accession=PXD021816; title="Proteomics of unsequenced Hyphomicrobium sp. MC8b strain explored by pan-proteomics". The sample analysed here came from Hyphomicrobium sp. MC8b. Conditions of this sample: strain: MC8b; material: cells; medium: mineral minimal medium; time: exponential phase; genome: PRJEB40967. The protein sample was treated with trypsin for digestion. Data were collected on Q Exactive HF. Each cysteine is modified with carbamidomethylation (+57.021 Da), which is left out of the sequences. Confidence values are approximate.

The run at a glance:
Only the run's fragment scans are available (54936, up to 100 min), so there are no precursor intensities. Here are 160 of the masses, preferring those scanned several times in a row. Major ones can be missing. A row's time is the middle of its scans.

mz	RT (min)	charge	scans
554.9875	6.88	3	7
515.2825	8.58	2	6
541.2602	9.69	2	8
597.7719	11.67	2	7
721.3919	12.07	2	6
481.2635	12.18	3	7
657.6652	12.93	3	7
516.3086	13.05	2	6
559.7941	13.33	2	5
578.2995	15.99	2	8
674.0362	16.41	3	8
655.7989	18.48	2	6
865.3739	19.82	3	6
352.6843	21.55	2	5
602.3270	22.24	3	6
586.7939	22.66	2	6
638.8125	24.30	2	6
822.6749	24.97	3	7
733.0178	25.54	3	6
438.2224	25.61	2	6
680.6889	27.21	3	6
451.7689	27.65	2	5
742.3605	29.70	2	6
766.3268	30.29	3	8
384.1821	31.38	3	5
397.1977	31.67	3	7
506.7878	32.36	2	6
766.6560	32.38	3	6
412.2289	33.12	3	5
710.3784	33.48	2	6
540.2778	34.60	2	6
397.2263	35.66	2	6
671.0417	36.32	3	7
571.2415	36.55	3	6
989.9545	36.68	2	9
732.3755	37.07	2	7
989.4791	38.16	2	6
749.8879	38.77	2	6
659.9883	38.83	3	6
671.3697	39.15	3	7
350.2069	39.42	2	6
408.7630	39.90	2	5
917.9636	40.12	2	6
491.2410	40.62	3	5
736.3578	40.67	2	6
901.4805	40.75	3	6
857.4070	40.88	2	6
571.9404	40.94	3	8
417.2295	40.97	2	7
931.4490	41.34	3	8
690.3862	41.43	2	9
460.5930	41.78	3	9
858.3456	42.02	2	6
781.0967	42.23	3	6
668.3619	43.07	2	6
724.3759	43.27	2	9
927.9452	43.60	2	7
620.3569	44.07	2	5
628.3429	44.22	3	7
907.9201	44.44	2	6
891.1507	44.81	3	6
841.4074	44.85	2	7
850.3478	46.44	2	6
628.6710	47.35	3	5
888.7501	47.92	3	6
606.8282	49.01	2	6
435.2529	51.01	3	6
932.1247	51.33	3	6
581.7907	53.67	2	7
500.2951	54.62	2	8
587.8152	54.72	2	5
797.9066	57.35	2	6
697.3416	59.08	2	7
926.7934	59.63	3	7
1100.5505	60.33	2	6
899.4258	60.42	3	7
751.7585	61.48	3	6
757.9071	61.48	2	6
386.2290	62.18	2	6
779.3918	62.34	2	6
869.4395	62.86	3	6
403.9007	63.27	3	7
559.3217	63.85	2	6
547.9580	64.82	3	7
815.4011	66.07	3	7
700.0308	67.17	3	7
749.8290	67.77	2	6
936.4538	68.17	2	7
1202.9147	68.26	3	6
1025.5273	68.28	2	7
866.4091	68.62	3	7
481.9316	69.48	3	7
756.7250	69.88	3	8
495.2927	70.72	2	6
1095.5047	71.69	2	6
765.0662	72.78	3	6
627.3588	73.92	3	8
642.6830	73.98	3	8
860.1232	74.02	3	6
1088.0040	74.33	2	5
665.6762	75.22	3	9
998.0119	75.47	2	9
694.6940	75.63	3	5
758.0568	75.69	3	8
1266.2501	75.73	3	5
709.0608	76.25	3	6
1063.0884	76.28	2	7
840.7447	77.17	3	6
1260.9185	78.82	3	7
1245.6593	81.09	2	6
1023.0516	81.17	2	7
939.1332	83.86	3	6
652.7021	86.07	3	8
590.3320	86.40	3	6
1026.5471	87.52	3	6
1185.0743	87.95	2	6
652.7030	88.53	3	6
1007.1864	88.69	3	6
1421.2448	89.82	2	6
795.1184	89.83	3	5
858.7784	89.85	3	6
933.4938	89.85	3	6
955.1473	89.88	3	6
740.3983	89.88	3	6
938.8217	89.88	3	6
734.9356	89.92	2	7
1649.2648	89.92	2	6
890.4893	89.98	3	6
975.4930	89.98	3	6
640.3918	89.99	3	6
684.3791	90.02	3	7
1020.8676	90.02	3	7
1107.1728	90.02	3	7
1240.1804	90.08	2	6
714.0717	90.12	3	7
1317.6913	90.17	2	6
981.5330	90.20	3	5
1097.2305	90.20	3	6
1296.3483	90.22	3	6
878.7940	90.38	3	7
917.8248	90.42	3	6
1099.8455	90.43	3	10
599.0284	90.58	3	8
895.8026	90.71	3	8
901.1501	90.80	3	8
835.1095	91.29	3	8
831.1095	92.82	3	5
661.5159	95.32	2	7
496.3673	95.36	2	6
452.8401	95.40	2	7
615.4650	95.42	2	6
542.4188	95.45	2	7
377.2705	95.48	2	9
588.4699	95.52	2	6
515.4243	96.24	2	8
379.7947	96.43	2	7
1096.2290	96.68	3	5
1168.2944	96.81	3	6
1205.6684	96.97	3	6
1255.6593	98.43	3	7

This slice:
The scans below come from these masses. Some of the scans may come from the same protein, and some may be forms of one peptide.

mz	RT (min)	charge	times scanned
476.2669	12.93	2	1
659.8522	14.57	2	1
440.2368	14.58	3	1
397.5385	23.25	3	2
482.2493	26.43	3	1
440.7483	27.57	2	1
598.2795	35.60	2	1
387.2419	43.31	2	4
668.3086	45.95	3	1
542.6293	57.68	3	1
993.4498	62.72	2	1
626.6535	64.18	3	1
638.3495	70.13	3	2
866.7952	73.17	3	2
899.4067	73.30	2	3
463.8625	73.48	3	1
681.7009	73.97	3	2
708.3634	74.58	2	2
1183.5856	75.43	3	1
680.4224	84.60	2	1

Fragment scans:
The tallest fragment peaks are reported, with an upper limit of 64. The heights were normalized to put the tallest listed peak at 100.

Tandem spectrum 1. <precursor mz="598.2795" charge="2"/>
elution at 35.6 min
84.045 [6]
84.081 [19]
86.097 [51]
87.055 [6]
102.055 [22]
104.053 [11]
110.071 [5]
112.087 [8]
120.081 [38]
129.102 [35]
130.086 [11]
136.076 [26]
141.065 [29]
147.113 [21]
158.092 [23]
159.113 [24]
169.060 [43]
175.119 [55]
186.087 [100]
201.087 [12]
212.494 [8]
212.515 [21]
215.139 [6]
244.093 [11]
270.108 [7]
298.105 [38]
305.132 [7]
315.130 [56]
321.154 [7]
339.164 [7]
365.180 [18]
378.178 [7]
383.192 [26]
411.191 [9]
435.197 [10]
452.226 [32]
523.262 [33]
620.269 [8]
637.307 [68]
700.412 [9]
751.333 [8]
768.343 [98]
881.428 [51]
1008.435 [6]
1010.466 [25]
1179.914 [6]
Assigned peaks:
175.119: y1 +R
452.226: y4 +GGY
523.262: y5 +A
637.307: y6 +N
768.343: y7 +M
881.428: y8 +L
1010.466: y9 +E
186.087: b2 +AN
315.130: b3 +E
321.154: y2-NH3
378.178: y3-NH3
435.197: y4-NH3
169.060: b2-NH3
298.105: b3-NH3
411.191: b4-NH3
158.092: a2
244.093: int NE
84.045: imm. E-H2O
86.097: imm. L/I
87.055: imm. N
102.055: imm. E
104.053: imm. M
112.087: imm. R-NH3
136.076: imm. Y
Best match: ANELMNAGGYR (0.99)

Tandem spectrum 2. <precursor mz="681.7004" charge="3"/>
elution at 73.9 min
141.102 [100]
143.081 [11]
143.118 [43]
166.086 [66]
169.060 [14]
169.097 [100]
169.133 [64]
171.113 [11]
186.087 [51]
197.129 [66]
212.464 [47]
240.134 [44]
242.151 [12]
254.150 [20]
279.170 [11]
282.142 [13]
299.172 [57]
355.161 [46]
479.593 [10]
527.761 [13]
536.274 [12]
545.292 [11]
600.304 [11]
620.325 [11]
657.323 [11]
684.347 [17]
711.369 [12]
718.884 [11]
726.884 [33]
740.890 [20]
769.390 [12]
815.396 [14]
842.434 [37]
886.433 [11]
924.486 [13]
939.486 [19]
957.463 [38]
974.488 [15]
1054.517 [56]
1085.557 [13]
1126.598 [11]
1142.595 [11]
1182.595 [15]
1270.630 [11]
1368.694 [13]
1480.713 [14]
Assigned peaks: none
Best match: no peptide assigned

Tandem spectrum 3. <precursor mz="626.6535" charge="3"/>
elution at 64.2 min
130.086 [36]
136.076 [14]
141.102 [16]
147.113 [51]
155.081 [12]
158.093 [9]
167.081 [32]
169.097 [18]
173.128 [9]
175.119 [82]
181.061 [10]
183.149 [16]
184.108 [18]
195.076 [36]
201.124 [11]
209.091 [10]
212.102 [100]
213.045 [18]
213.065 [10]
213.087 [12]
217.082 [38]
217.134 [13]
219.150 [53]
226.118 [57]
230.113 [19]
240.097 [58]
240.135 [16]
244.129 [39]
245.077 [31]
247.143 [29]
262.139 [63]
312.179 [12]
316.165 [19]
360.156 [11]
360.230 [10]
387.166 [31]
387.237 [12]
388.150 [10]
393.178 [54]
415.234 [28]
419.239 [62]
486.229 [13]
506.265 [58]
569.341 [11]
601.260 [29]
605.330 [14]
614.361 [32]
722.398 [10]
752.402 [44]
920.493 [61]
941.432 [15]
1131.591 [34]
Assigned peaks:
147.113: y1 +K
262.139: y2 +D
393.178: y3 +M
506.265: y4 +L
605.330: y5 +V
752.402: y6 +F
920.493: y8 +PA
1131.591: y10 +PN
130.086: y1-NH3
244.129: y2-H2O
240.097: b2-H2O
387.166: b3-H2O
388.150: b3-NH3
486.229: b4-H2O
601.260: b5-H2O
941.432: b8-NH3
230.113: a2
141.102: int PA-CO
169.097: int PA
184.108: int PN-CO
212.102: int PN
219.150: int FV-CO
247.143: int FV
316.165: int PAF
360.156: int LMD
360.230: int FVL
415.234: int PAFV
Best match: QEFVDKPNPAFVLMDK (0.99)
Source protein: EF hand (SAMN04488557_0040, A0A1I7MTH6, Hyphomicrobium facile)

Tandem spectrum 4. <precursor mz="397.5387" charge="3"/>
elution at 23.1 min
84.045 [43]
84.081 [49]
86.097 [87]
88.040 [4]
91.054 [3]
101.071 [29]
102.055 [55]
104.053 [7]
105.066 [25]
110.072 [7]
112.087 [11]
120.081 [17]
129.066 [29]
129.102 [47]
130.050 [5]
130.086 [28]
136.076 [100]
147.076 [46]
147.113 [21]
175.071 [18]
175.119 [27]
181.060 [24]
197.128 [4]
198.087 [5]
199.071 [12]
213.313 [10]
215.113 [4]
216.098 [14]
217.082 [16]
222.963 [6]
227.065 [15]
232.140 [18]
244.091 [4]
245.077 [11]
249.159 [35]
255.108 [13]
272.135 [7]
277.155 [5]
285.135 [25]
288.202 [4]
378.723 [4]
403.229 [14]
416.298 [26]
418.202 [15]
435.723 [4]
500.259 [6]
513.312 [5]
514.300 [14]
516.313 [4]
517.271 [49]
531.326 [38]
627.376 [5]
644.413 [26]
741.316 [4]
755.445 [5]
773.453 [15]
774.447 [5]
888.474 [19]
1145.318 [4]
Assigned peaks:
147.113: y1 +K
416.298: y3 +RL
531.326: y4 +D
644.413: y5 +I
773.453: y6 +E
888.474: y7 +D
175.071: b2 +SS
129.102: y1-H2O
130.086: y1-NH3
513.312: y4-H2O
514.300: y4-NH3
755.445: y6-H2O
500.259: y8-NH3++
147.076: a2
84.045: imm. E-H2O
84.081: imm. K-NH3
86.097: imm. L/I
88.040: imm. D
101.071: imm. Q
102.055: imm. E
112.087: imm. R-NH3
Best match: SSQDEIDRLK (0.99)
Source protein: Colicin import membrane protein (SAMN04488557_4039, A0A1I7NWH4, Hyphomicrobium facile)

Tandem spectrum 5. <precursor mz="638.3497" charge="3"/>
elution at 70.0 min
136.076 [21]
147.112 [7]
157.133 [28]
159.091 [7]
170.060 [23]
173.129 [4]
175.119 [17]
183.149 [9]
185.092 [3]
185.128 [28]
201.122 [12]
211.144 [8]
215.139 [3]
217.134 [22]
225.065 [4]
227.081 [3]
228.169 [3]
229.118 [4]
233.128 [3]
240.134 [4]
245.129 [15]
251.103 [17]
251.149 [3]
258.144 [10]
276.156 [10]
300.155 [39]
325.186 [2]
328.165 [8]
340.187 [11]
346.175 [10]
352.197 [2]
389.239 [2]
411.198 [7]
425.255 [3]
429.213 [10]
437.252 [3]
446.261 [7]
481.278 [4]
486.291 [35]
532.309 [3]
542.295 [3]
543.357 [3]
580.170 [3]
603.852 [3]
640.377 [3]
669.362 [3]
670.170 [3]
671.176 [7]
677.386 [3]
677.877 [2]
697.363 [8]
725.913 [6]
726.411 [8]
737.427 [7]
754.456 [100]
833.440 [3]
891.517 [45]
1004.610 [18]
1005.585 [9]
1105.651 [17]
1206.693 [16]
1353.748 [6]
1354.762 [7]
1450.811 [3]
Assigned peaks:
175.119: y1 +R
543.357: y5
754.456: y7 +PN
891.517: y8 +H
446.261: y8++
1004.610: y9 +L
1105.651: y10 +T
1206.693: y11 +T
603.852: y11++
1353.748: y12 +F
677.386: y12++
1450.811: y13 +P
725.913: y13++
185.128: b2 +IA
300.155: b3 +D
640.377: y6-NH3
737.427: y7-NH3
157.133: a2
215.139: int TL
217.134: int PF-CO
245.129: int PF
251.149: int LH
325.186: int PNL
328.165: int PFT-H2O
346.175: int PFT
352.197: int TLH
481.278: int PNLGV
697.363: int PFTTLH
136.076: imm. Y
726.411: y13++ isotope
1354.762: y12 isotope
Best match: IADYPFTTLHPNLGVVR (0.99)
Source protein: GTPase Obg (obg, A0A1I7MTP6, Hyphomicrobium facile)

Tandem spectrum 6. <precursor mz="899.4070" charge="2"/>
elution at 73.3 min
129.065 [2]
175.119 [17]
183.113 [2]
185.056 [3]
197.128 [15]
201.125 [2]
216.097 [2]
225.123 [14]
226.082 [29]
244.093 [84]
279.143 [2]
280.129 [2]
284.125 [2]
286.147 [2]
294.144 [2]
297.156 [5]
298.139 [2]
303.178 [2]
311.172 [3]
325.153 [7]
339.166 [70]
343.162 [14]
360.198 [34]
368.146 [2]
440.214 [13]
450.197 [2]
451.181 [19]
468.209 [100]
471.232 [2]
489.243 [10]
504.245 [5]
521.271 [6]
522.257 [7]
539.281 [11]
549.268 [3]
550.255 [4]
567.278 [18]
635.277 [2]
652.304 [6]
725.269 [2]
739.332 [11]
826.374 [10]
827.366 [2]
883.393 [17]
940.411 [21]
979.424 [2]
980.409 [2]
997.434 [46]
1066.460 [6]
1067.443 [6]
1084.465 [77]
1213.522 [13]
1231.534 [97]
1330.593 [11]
Assigned peaks: none
Best match: unknown

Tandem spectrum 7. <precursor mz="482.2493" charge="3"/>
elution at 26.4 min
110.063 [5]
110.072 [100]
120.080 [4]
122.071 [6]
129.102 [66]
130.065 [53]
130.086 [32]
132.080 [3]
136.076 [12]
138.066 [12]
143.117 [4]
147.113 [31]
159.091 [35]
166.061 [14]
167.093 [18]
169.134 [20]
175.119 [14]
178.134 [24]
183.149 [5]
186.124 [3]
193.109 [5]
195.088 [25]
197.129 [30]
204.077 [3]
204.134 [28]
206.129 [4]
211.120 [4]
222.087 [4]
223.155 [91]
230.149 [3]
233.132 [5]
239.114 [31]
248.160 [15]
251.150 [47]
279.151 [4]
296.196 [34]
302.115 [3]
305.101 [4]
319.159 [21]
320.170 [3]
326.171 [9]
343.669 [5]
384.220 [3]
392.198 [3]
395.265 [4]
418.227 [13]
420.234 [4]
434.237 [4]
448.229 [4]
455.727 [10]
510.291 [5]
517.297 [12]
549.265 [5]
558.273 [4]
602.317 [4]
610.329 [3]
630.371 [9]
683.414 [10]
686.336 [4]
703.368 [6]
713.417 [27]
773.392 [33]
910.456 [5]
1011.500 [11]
Assigned peaks:
147.113: y1 +K
248.160: y2 +T
434.237: y3 +W
549.265: y4 +D
239.114: b2 +TH
558.273: b4 +YR
686.336: b5 +Q
343.669: b5++
392.198: b6++ +P
1011.500: b8 +ID
129.102: y1-H2O
130.086: y1-NH3
230.149: y2-H2O
211.120: a2
326.171: int PID
448.229: int YRQ
110.072: imm. H
136.076: imm. Y
159.091: imm. W
Best match: THYRQPIDWTK (0.99)
Source protein: Cysteine--tRNA ligase (cysS, N0B2X6, Hyphomicrobium denitrificans)

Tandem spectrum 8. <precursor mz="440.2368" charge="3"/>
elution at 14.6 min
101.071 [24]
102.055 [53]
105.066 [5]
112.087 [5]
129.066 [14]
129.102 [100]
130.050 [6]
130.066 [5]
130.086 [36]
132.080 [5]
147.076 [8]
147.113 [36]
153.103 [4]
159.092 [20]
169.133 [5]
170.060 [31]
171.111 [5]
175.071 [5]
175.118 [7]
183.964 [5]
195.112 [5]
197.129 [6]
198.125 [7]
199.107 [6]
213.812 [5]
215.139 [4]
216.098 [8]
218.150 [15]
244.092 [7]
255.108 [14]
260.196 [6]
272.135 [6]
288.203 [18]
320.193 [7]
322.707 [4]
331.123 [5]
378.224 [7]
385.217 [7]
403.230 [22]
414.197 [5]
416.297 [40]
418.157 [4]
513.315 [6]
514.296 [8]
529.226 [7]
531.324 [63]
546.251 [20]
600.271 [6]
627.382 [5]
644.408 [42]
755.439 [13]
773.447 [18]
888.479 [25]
Relative to scan 4, this peptide measures about 128.09 Da heavier. Recurring here: that scan's y1, y3, y4, y5, y6 and y7.
Assigned peaks:
147.113: y1 +K
260.196: y2 +L
416.297: y3 +R
531.324: y4 +D
644.408: y5 +I
322.707: y5++
773.447: y6 +E
888.479: y7 +D
546.251: b5
129.102: y1-H2O
130.086: y1-NH3
513.315: y4-H2O
514.296: y4-NH3
627.382: y5-NH3
755.439: y6-H2O
378.224: y6-H2O++
198.125: b2-H2O
199.107: b2-NH3
414.197: b4-NH3
529.226: b5-NH3
147.076: int SS-CO
175.071: int SS
216.098: int SQ
244.092: int QD
272.135: int DR
331.123: int SQD
385.217: int IDR
418.157: int SSQD
101.071: imm. Q
102.055: imm. E
112.087: imm. R-NH3
Best match: KSSQDEIDRLK (0.99)
Source protein: Colicin import membrane protein (SAMN04488557_4039, A0A1I7NWH4, Hyphomicrobium facile)

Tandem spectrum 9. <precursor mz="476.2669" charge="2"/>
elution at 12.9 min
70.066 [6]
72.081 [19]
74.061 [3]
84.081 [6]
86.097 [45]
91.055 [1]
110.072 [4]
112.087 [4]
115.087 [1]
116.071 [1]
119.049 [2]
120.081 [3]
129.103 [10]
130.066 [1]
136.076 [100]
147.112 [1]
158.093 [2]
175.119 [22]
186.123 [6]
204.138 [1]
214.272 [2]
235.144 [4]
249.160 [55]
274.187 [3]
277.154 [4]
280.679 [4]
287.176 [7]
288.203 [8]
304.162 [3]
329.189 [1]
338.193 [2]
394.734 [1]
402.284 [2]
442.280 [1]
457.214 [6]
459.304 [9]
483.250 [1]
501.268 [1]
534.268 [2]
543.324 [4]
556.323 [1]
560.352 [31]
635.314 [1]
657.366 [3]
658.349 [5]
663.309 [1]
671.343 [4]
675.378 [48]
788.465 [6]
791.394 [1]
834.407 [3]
Assigned peaks:
175.119: y1 +R
274.187: y2 +V
402.284: y3 +K
459.304: y4 +G
560.352: y5 +T
280.679: y5++
675.378: y6 +D
338.193: y6++
788.465: y7 +I
394.734: y7++
277.154: b2 +YI
158.093: y1-NH3
442.280: y4-NH3
543.324: y5-NH3
657.366: y6-H2O
658.349: y6-NH3
329.189: y6-H2O++
249.160: a2
186.123: int GK
72.081: imm. V
74.061: imm. T
84.081: imm. K-NH3
86.097: imm. L/I
112.087: imm. R-NH3
136.076: imm. Y
Best match: YIDTGKVR (0.99)
Source protein: DSBA oxidoreductase (HYPDE_37953, N0BAG4, Hyphomicrobium denitrificans)

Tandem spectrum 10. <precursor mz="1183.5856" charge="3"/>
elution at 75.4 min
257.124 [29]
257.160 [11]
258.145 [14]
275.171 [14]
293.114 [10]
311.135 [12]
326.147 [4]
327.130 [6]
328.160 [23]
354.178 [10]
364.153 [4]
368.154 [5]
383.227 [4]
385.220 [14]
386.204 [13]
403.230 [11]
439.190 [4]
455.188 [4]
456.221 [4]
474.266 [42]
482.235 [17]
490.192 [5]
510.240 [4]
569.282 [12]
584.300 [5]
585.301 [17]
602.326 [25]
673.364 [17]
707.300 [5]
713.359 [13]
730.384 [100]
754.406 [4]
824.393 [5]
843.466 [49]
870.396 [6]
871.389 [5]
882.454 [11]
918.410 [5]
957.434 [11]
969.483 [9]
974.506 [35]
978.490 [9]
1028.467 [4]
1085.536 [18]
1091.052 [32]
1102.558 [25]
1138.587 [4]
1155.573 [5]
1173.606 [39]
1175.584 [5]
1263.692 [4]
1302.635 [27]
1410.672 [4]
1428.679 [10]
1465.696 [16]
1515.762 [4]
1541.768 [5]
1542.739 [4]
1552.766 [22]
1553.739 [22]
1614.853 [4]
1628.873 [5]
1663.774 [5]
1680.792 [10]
Assigned peaks: none
Best match: unidentified

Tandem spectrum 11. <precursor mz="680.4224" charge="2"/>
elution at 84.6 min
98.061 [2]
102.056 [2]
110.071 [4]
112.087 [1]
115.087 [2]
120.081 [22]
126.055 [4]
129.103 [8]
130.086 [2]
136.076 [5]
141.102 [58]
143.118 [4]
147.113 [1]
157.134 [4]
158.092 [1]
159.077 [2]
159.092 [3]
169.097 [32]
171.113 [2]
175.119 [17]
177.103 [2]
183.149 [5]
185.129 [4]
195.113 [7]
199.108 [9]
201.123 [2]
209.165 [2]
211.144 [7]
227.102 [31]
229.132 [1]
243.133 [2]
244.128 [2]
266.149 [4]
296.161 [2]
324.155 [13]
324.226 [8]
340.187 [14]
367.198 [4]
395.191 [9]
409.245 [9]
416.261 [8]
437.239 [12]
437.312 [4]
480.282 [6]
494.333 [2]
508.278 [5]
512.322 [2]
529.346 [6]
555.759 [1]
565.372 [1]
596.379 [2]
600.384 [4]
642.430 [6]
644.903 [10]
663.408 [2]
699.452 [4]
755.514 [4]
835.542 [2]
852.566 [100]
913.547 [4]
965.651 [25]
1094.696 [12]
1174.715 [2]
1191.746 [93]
Assigned peaks:
175.119: y1 +R
416.261: y4 +GIA
529.346: y5 +L
642.430: y6 +L
755.514: y7 +L
852.566: y8 +P
965.651: y9 +L
1094.696: y10 +E
1191.746: y11 +P
596.379: y11++
644.903: y12++ +P
169.097: b2 +AP
266.149: b3 +P
395.191: b4 +E
508.278: b5 +L
158.092: y1-NH3
229.132: y2-NH3
512.322: y5-NH3
835.542: y8-NH3
1174.715: y11-NH3
141.102: a2
367.198: a4
480.282: a5
143.118: int LG-CO
157.134: int IA-CO
171.113: int LG
183.149: int LP-CO
185.129: int IA
195.113: int PP
199.108: int PE-CO
211.144: int LP
227.102: int PE
243.133: int EL
324.155: int PPE
324.226: int LPL
340.187: int PEL
437.239: int PPEL
437.312: int LPLL
494.333: int PLLLG
663.408: int PELPLL
102.056: imm. E
112.087: imm. R-NH3
Best match: APPELPLLLGIAR (0.99)
Source protein: Soluble lytic murein transglycosylase (SAMN04488557_1038, A0A1I7N1S0, Hyphomicrobium facile)

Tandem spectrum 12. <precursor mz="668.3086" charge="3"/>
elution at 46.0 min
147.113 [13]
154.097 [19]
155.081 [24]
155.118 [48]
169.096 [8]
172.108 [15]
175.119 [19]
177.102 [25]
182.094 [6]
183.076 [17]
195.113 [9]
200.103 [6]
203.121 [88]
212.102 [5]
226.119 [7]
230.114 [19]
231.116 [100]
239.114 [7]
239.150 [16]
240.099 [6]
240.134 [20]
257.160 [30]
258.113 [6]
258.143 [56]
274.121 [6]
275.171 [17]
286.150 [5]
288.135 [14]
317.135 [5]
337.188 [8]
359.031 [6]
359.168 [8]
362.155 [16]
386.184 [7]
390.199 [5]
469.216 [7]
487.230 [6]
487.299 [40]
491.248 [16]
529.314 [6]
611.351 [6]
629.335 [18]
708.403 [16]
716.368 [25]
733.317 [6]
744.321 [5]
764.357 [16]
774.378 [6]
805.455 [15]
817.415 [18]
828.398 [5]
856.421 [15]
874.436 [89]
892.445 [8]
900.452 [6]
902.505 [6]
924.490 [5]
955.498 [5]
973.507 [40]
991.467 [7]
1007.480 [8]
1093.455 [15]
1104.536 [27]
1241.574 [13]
Assigned peaks:
147.113: y1 +K
275.171: y2 +Q
390.199: y3 +D
491.248: y4 +T
764.357: y6 +CL
892.445: y7 +K
1007.480: y8 +D
1241.574: y10 +SF
200.103: b2 +QA
257.160: y2-H2O
258.143: y2-NH3
874.436: y7-H2O
182.094: b2-H2O
183.076: b2-NH3
239.114: b3-H2O
240.099: b3-NH3
386.184: b4-H2O
487.230: b5-H2O
744.321: b7-H2O
1093.455: b10-H2O
172.108: a2
Best match: QAGFTQESFDKCLTDQK (0.99)
Source protein: DSBA oxidoreductase (HYPDE_37953, N0BAG4, Hyphomicrobium denitrificans)

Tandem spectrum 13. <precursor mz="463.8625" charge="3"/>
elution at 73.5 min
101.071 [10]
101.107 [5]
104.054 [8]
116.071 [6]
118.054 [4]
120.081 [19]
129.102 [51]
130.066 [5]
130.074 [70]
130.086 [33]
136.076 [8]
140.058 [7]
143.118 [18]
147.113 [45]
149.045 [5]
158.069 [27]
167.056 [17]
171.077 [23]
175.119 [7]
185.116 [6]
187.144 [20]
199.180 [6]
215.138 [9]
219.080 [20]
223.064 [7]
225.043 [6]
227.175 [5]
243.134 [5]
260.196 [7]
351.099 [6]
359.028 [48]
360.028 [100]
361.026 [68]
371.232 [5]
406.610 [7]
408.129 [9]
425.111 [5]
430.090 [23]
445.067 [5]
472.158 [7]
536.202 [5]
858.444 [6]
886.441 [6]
Assigned peaks: none
Best match: unassigned

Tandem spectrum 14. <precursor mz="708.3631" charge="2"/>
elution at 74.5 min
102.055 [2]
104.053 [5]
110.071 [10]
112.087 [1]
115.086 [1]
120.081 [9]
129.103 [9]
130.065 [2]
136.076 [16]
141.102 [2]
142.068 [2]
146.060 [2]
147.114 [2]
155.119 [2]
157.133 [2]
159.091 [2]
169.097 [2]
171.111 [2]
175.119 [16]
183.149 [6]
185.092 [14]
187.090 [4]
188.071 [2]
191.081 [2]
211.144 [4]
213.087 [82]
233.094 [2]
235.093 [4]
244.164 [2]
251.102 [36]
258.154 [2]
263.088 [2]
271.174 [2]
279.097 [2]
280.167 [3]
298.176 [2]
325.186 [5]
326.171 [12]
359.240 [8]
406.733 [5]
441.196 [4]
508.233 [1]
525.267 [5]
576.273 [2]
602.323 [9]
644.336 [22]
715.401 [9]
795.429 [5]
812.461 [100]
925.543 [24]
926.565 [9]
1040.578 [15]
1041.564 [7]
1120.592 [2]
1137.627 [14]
Assigned peaks: none
Best match: no confident match

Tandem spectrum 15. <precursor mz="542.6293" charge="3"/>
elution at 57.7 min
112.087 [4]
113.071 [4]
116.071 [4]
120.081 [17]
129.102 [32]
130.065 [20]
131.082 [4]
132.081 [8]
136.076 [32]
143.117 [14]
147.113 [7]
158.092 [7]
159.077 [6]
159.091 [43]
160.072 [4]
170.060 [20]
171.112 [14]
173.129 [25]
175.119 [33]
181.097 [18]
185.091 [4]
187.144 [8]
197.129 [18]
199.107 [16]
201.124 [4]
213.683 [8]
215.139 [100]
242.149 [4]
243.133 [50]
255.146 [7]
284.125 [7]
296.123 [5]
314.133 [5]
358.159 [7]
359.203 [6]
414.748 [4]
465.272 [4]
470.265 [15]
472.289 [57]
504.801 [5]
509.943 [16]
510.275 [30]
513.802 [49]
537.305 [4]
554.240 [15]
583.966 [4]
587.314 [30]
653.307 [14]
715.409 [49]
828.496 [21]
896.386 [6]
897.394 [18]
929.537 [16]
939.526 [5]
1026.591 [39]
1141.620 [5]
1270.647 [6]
Assigned peaks: none
Best match: no confident match

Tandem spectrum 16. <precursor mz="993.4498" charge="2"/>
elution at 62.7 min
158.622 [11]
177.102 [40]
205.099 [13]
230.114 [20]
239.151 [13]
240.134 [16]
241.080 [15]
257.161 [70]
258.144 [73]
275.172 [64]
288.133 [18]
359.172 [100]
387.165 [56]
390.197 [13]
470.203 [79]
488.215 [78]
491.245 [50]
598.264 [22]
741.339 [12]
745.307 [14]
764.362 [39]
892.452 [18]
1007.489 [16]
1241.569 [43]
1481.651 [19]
Compared with scan 12, this peptide measures about 17.02 Da lighter. Shared peaks include that scan's y2, y3, y4, y6, y7, y8 and y10.
Assigned peaks:
275.172: y2 +QK
390.197: y3 +D
491.245: y4 +T
764.362: y6 +CL
892.452: y7 +K
1007.489: y8 +D
1241.569: y10 +SF
387.165: b4
488.215: b5 +T
745.307: b7 +QE
257.161: y2-H2O
258.144: y2-NH3
1481.651: y12-NH3
741.339: y12-NH3++
470.203: b5-H2O
598.264: b6-H2O
359.172: a4
177.102: int GF-CO
205.099: int GF
230.114: int TQ
Best match: (pyro)-QAGFTQESFDKCLTDQK (0.99)
Source protein: DSBA oxidoreductase (HYPDE_37953, N0BAG4, Hyphomicrobium denitrificans)

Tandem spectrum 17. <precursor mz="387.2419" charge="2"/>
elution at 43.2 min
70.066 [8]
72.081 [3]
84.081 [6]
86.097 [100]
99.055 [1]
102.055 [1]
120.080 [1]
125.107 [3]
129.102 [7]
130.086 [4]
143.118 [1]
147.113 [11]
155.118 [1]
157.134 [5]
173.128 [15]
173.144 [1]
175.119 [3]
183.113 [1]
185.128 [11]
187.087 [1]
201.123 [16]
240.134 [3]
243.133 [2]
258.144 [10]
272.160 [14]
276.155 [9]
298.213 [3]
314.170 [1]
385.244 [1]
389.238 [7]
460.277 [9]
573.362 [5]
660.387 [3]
Assigned peaks:
147.113: y1 +K
276.155: y2 +E
389.238: y3 +L
660.387: y6 +ASL
185.128: b2 +IA
272.160: b3 +S
385.244: b4 +L
129.102: y1-H2O
130.086: y1-NH3
258.144: y2-H2O
157.134: a2
173.128: int SL-CO
183.113: int SL-H2O
201.123: int SL
243.133: int LE
84.081: imm. K-NH3
86.097: imm. L/I
102.055: imm. E
Best match: IASLLEK (0.50); or LASILEK (0.50)
Source protein: Cell division and transport-associated protein TolA (SAMN04488557_0863, A0A1I7MZT5, Hyphomicrobium facile)

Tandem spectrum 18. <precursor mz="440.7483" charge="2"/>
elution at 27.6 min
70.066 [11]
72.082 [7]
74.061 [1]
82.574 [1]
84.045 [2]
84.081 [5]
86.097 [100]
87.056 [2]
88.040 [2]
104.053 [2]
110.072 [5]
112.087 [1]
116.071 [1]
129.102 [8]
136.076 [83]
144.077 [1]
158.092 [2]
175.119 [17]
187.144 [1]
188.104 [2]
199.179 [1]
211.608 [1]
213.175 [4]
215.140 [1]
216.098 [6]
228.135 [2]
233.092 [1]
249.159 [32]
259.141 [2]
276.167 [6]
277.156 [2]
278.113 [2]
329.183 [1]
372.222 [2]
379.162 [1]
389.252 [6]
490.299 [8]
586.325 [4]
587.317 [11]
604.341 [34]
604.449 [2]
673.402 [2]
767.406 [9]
Assigned peaks:
175.119: y1 +R
276.167: y2 +T
389.252: y3 +L
490.299: y4 +T
604.341: y5 +N
767.406: y6 +Y
277.156: b2 +LY
158.092: y1-NH3
372.222: y3-NH3
586.325: y5-H2O
259.141: b2-H2O
587.317: b5-H2O
249.159: a2
187.144: int TL-CO
188.104: int NT-CO
215.140: int TL
216.098: int NT
278.113: int YN
329.183: int NTL
379.162: int YNT
74.061: imm. T
86.097: imm. L/I
87.056: imm. N
112.087: imm. R-NH3
136.076: imm. Y
Best match: LYNTLTR (0.99)
Source protein: Cysteine--tRNA ligase (cysS, N0B2X6, Hyphomicrobium denitrificans)

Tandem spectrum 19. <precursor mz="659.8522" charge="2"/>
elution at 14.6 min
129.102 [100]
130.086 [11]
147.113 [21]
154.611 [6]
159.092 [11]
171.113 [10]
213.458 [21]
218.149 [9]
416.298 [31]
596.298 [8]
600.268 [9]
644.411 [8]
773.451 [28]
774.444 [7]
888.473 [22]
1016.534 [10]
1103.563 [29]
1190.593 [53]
The same neutral mass as scan 8, in a different charge state and at about the same time. Shared peaks include scan 8's y1, y3, y5, y6 and y7.
Assigned peaks:
147.113: y1 +K
416.298: y3 +RL
644.411: y5 +ID
773.451: y6 +E
888.473: y7 +D
1016.534: y8 +Q
1103.563: y9 +S
1190.593: y10 +S
129.102: y1-H2O
130.086: y1-NH3
Best match: KSSQDEIDRLK (0.99)
Source protein: Colicin import membrane protein (SAMN04488557_4039, A0A1I7NWH4, Hyphomicrobium facile)

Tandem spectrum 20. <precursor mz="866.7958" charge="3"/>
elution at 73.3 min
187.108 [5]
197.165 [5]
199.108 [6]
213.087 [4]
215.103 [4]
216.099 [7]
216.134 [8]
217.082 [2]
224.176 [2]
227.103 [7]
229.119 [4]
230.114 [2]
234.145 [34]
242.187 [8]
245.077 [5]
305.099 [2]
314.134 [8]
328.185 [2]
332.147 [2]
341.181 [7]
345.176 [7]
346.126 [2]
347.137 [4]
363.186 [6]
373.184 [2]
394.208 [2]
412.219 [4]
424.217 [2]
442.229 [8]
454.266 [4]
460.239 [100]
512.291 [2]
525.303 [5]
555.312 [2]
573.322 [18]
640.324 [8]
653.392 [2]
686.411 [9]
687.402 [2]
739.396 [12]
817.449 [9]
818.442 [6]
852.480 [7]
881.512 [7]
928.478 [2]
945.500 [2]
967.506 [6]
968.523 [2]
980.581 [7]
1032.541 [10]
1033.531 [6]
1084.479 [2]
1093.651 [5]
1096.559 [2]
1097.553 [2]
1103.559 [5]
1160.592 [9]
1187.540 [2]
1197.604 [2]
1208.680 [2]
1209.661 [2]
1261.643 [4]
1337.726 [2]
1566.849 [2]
Assigned peaks:
460.239: y4
573.322: y5 +L
686.411: y6 +L
817.449: y7 +M
945.500: y8 +Q
1032.541: y9 +S
1103.559: y10 +A
1160.592: y11 +G
1261.643: y12 +T
242.187: b2 +KL
454.266: b4 +PD
653.392: b6 +KA
881.512: b8 +ID
980.581: b9 +V
1093.651: b10 +I
1208.680: b11 +D
1337.726: b12 +E
1566.849: b15 +TGA
187.108: y2-NH3
442.229: y4-H2O
555.312: y5-H2O
928.478: y8-NH3
224.176: b2-H2O
739.396: b14-H2O++
818.442: b16-H2O++
213.087: int PD
215.103: int DV
216.099: int SQ
217.082: int DE-CO
229.119: int ID
230.114: int TGA
245.077: int DE
314.134: int P(ox)E(me)G
328.185: int IDV
341.181: int PDK
346.126: int DET
347.137: int SQM
412.219: int PDKA
525.303: int PDKAI
640.324: int PDKAID
Best match: KLPDKAIDVIDETGASQMLLP(ox)E(me)GK (0.90)

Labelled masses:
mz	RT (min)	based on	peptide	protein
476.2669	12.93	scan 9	YIDTGKVR	DSBA oxidoreductase (N0BAG4)
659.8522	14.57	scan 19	KSSQDEIDRLK	Colicin import membrane protein (A0A1I7NWH4)
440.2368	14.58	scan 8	KSSQDEIDRLK	Colicin import membrane protein (A0A1I7NWH4)
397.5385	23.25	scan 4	SSQDEIDRLK	Colicin import membrane protein (A0A1I7NWH4)
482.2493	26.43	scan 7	THYRQPIDWTK	cysS
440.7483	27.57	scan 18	LYNTLTR	cysS
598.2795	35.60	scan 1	ANELMNAGGYR	-
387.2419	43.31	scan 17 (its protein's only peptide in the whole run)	IASLLEK (I or L uncertain)	Cell division and transport-associated protein TolA (A0A1I7MZT5) (rests on one peptide)
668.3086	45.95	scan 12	QAGFTQESFDKCLTDQK	DSBA oxidoreductase (N0BAG4)
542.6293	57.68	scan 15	unknown	-
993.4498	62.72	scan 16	(pyro)-QAGFTQESFDKCLTDQK	DSBA oxidoreductase (N0BAG4)
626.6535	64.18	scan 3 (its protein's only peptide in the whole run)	QEFVDKPNPAFVLMDK	EF hand (A0A1I7MTH6) (rests on one peptide)
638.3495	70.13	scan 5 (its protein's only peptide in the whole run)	IADYPFTTLHPNLGVVR	obg (rests on one peptide)
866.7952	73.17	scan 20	KLPDKAIDVIDETGASQMLLP(ox)E(me)GK	-
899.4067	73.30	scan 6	unknown	-
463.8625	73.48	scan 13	unknown	-
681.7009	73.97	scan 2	unknown	-
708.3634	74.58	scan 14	unknown	-
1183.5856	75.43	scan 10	unknown	-
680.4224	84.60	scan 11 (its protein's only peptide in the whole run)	APPELPLLLGIAR	Soluble lytic murein transglycosylase (A0A1I7N1S0) (rests on one peptide)

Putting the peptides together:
- Scans 4, 8 and 19: 2 peptides of Colicin import membrane protein (SAMN04488557_4039, A0A1I7NWH4, Hyphomicrobium facile). These scans cover residues 70-80 of its 211 residues.
- Scans 7 and 18: 2 peptides of Cysteine--tRNA ligase (cysS, N0B2X6, Hyphomicrobium denitrificans). These scans cover residues 24-30 and 334-344 of its 488 residues.
- Scans 9, 12 and 16: 2 peptides of DSBA oxidoreductase (HYPDE_37953, N0BAG4, Hyphomicrobium denitrificans). These scans cover residues 101-108 and 166-182 of its 233 residues.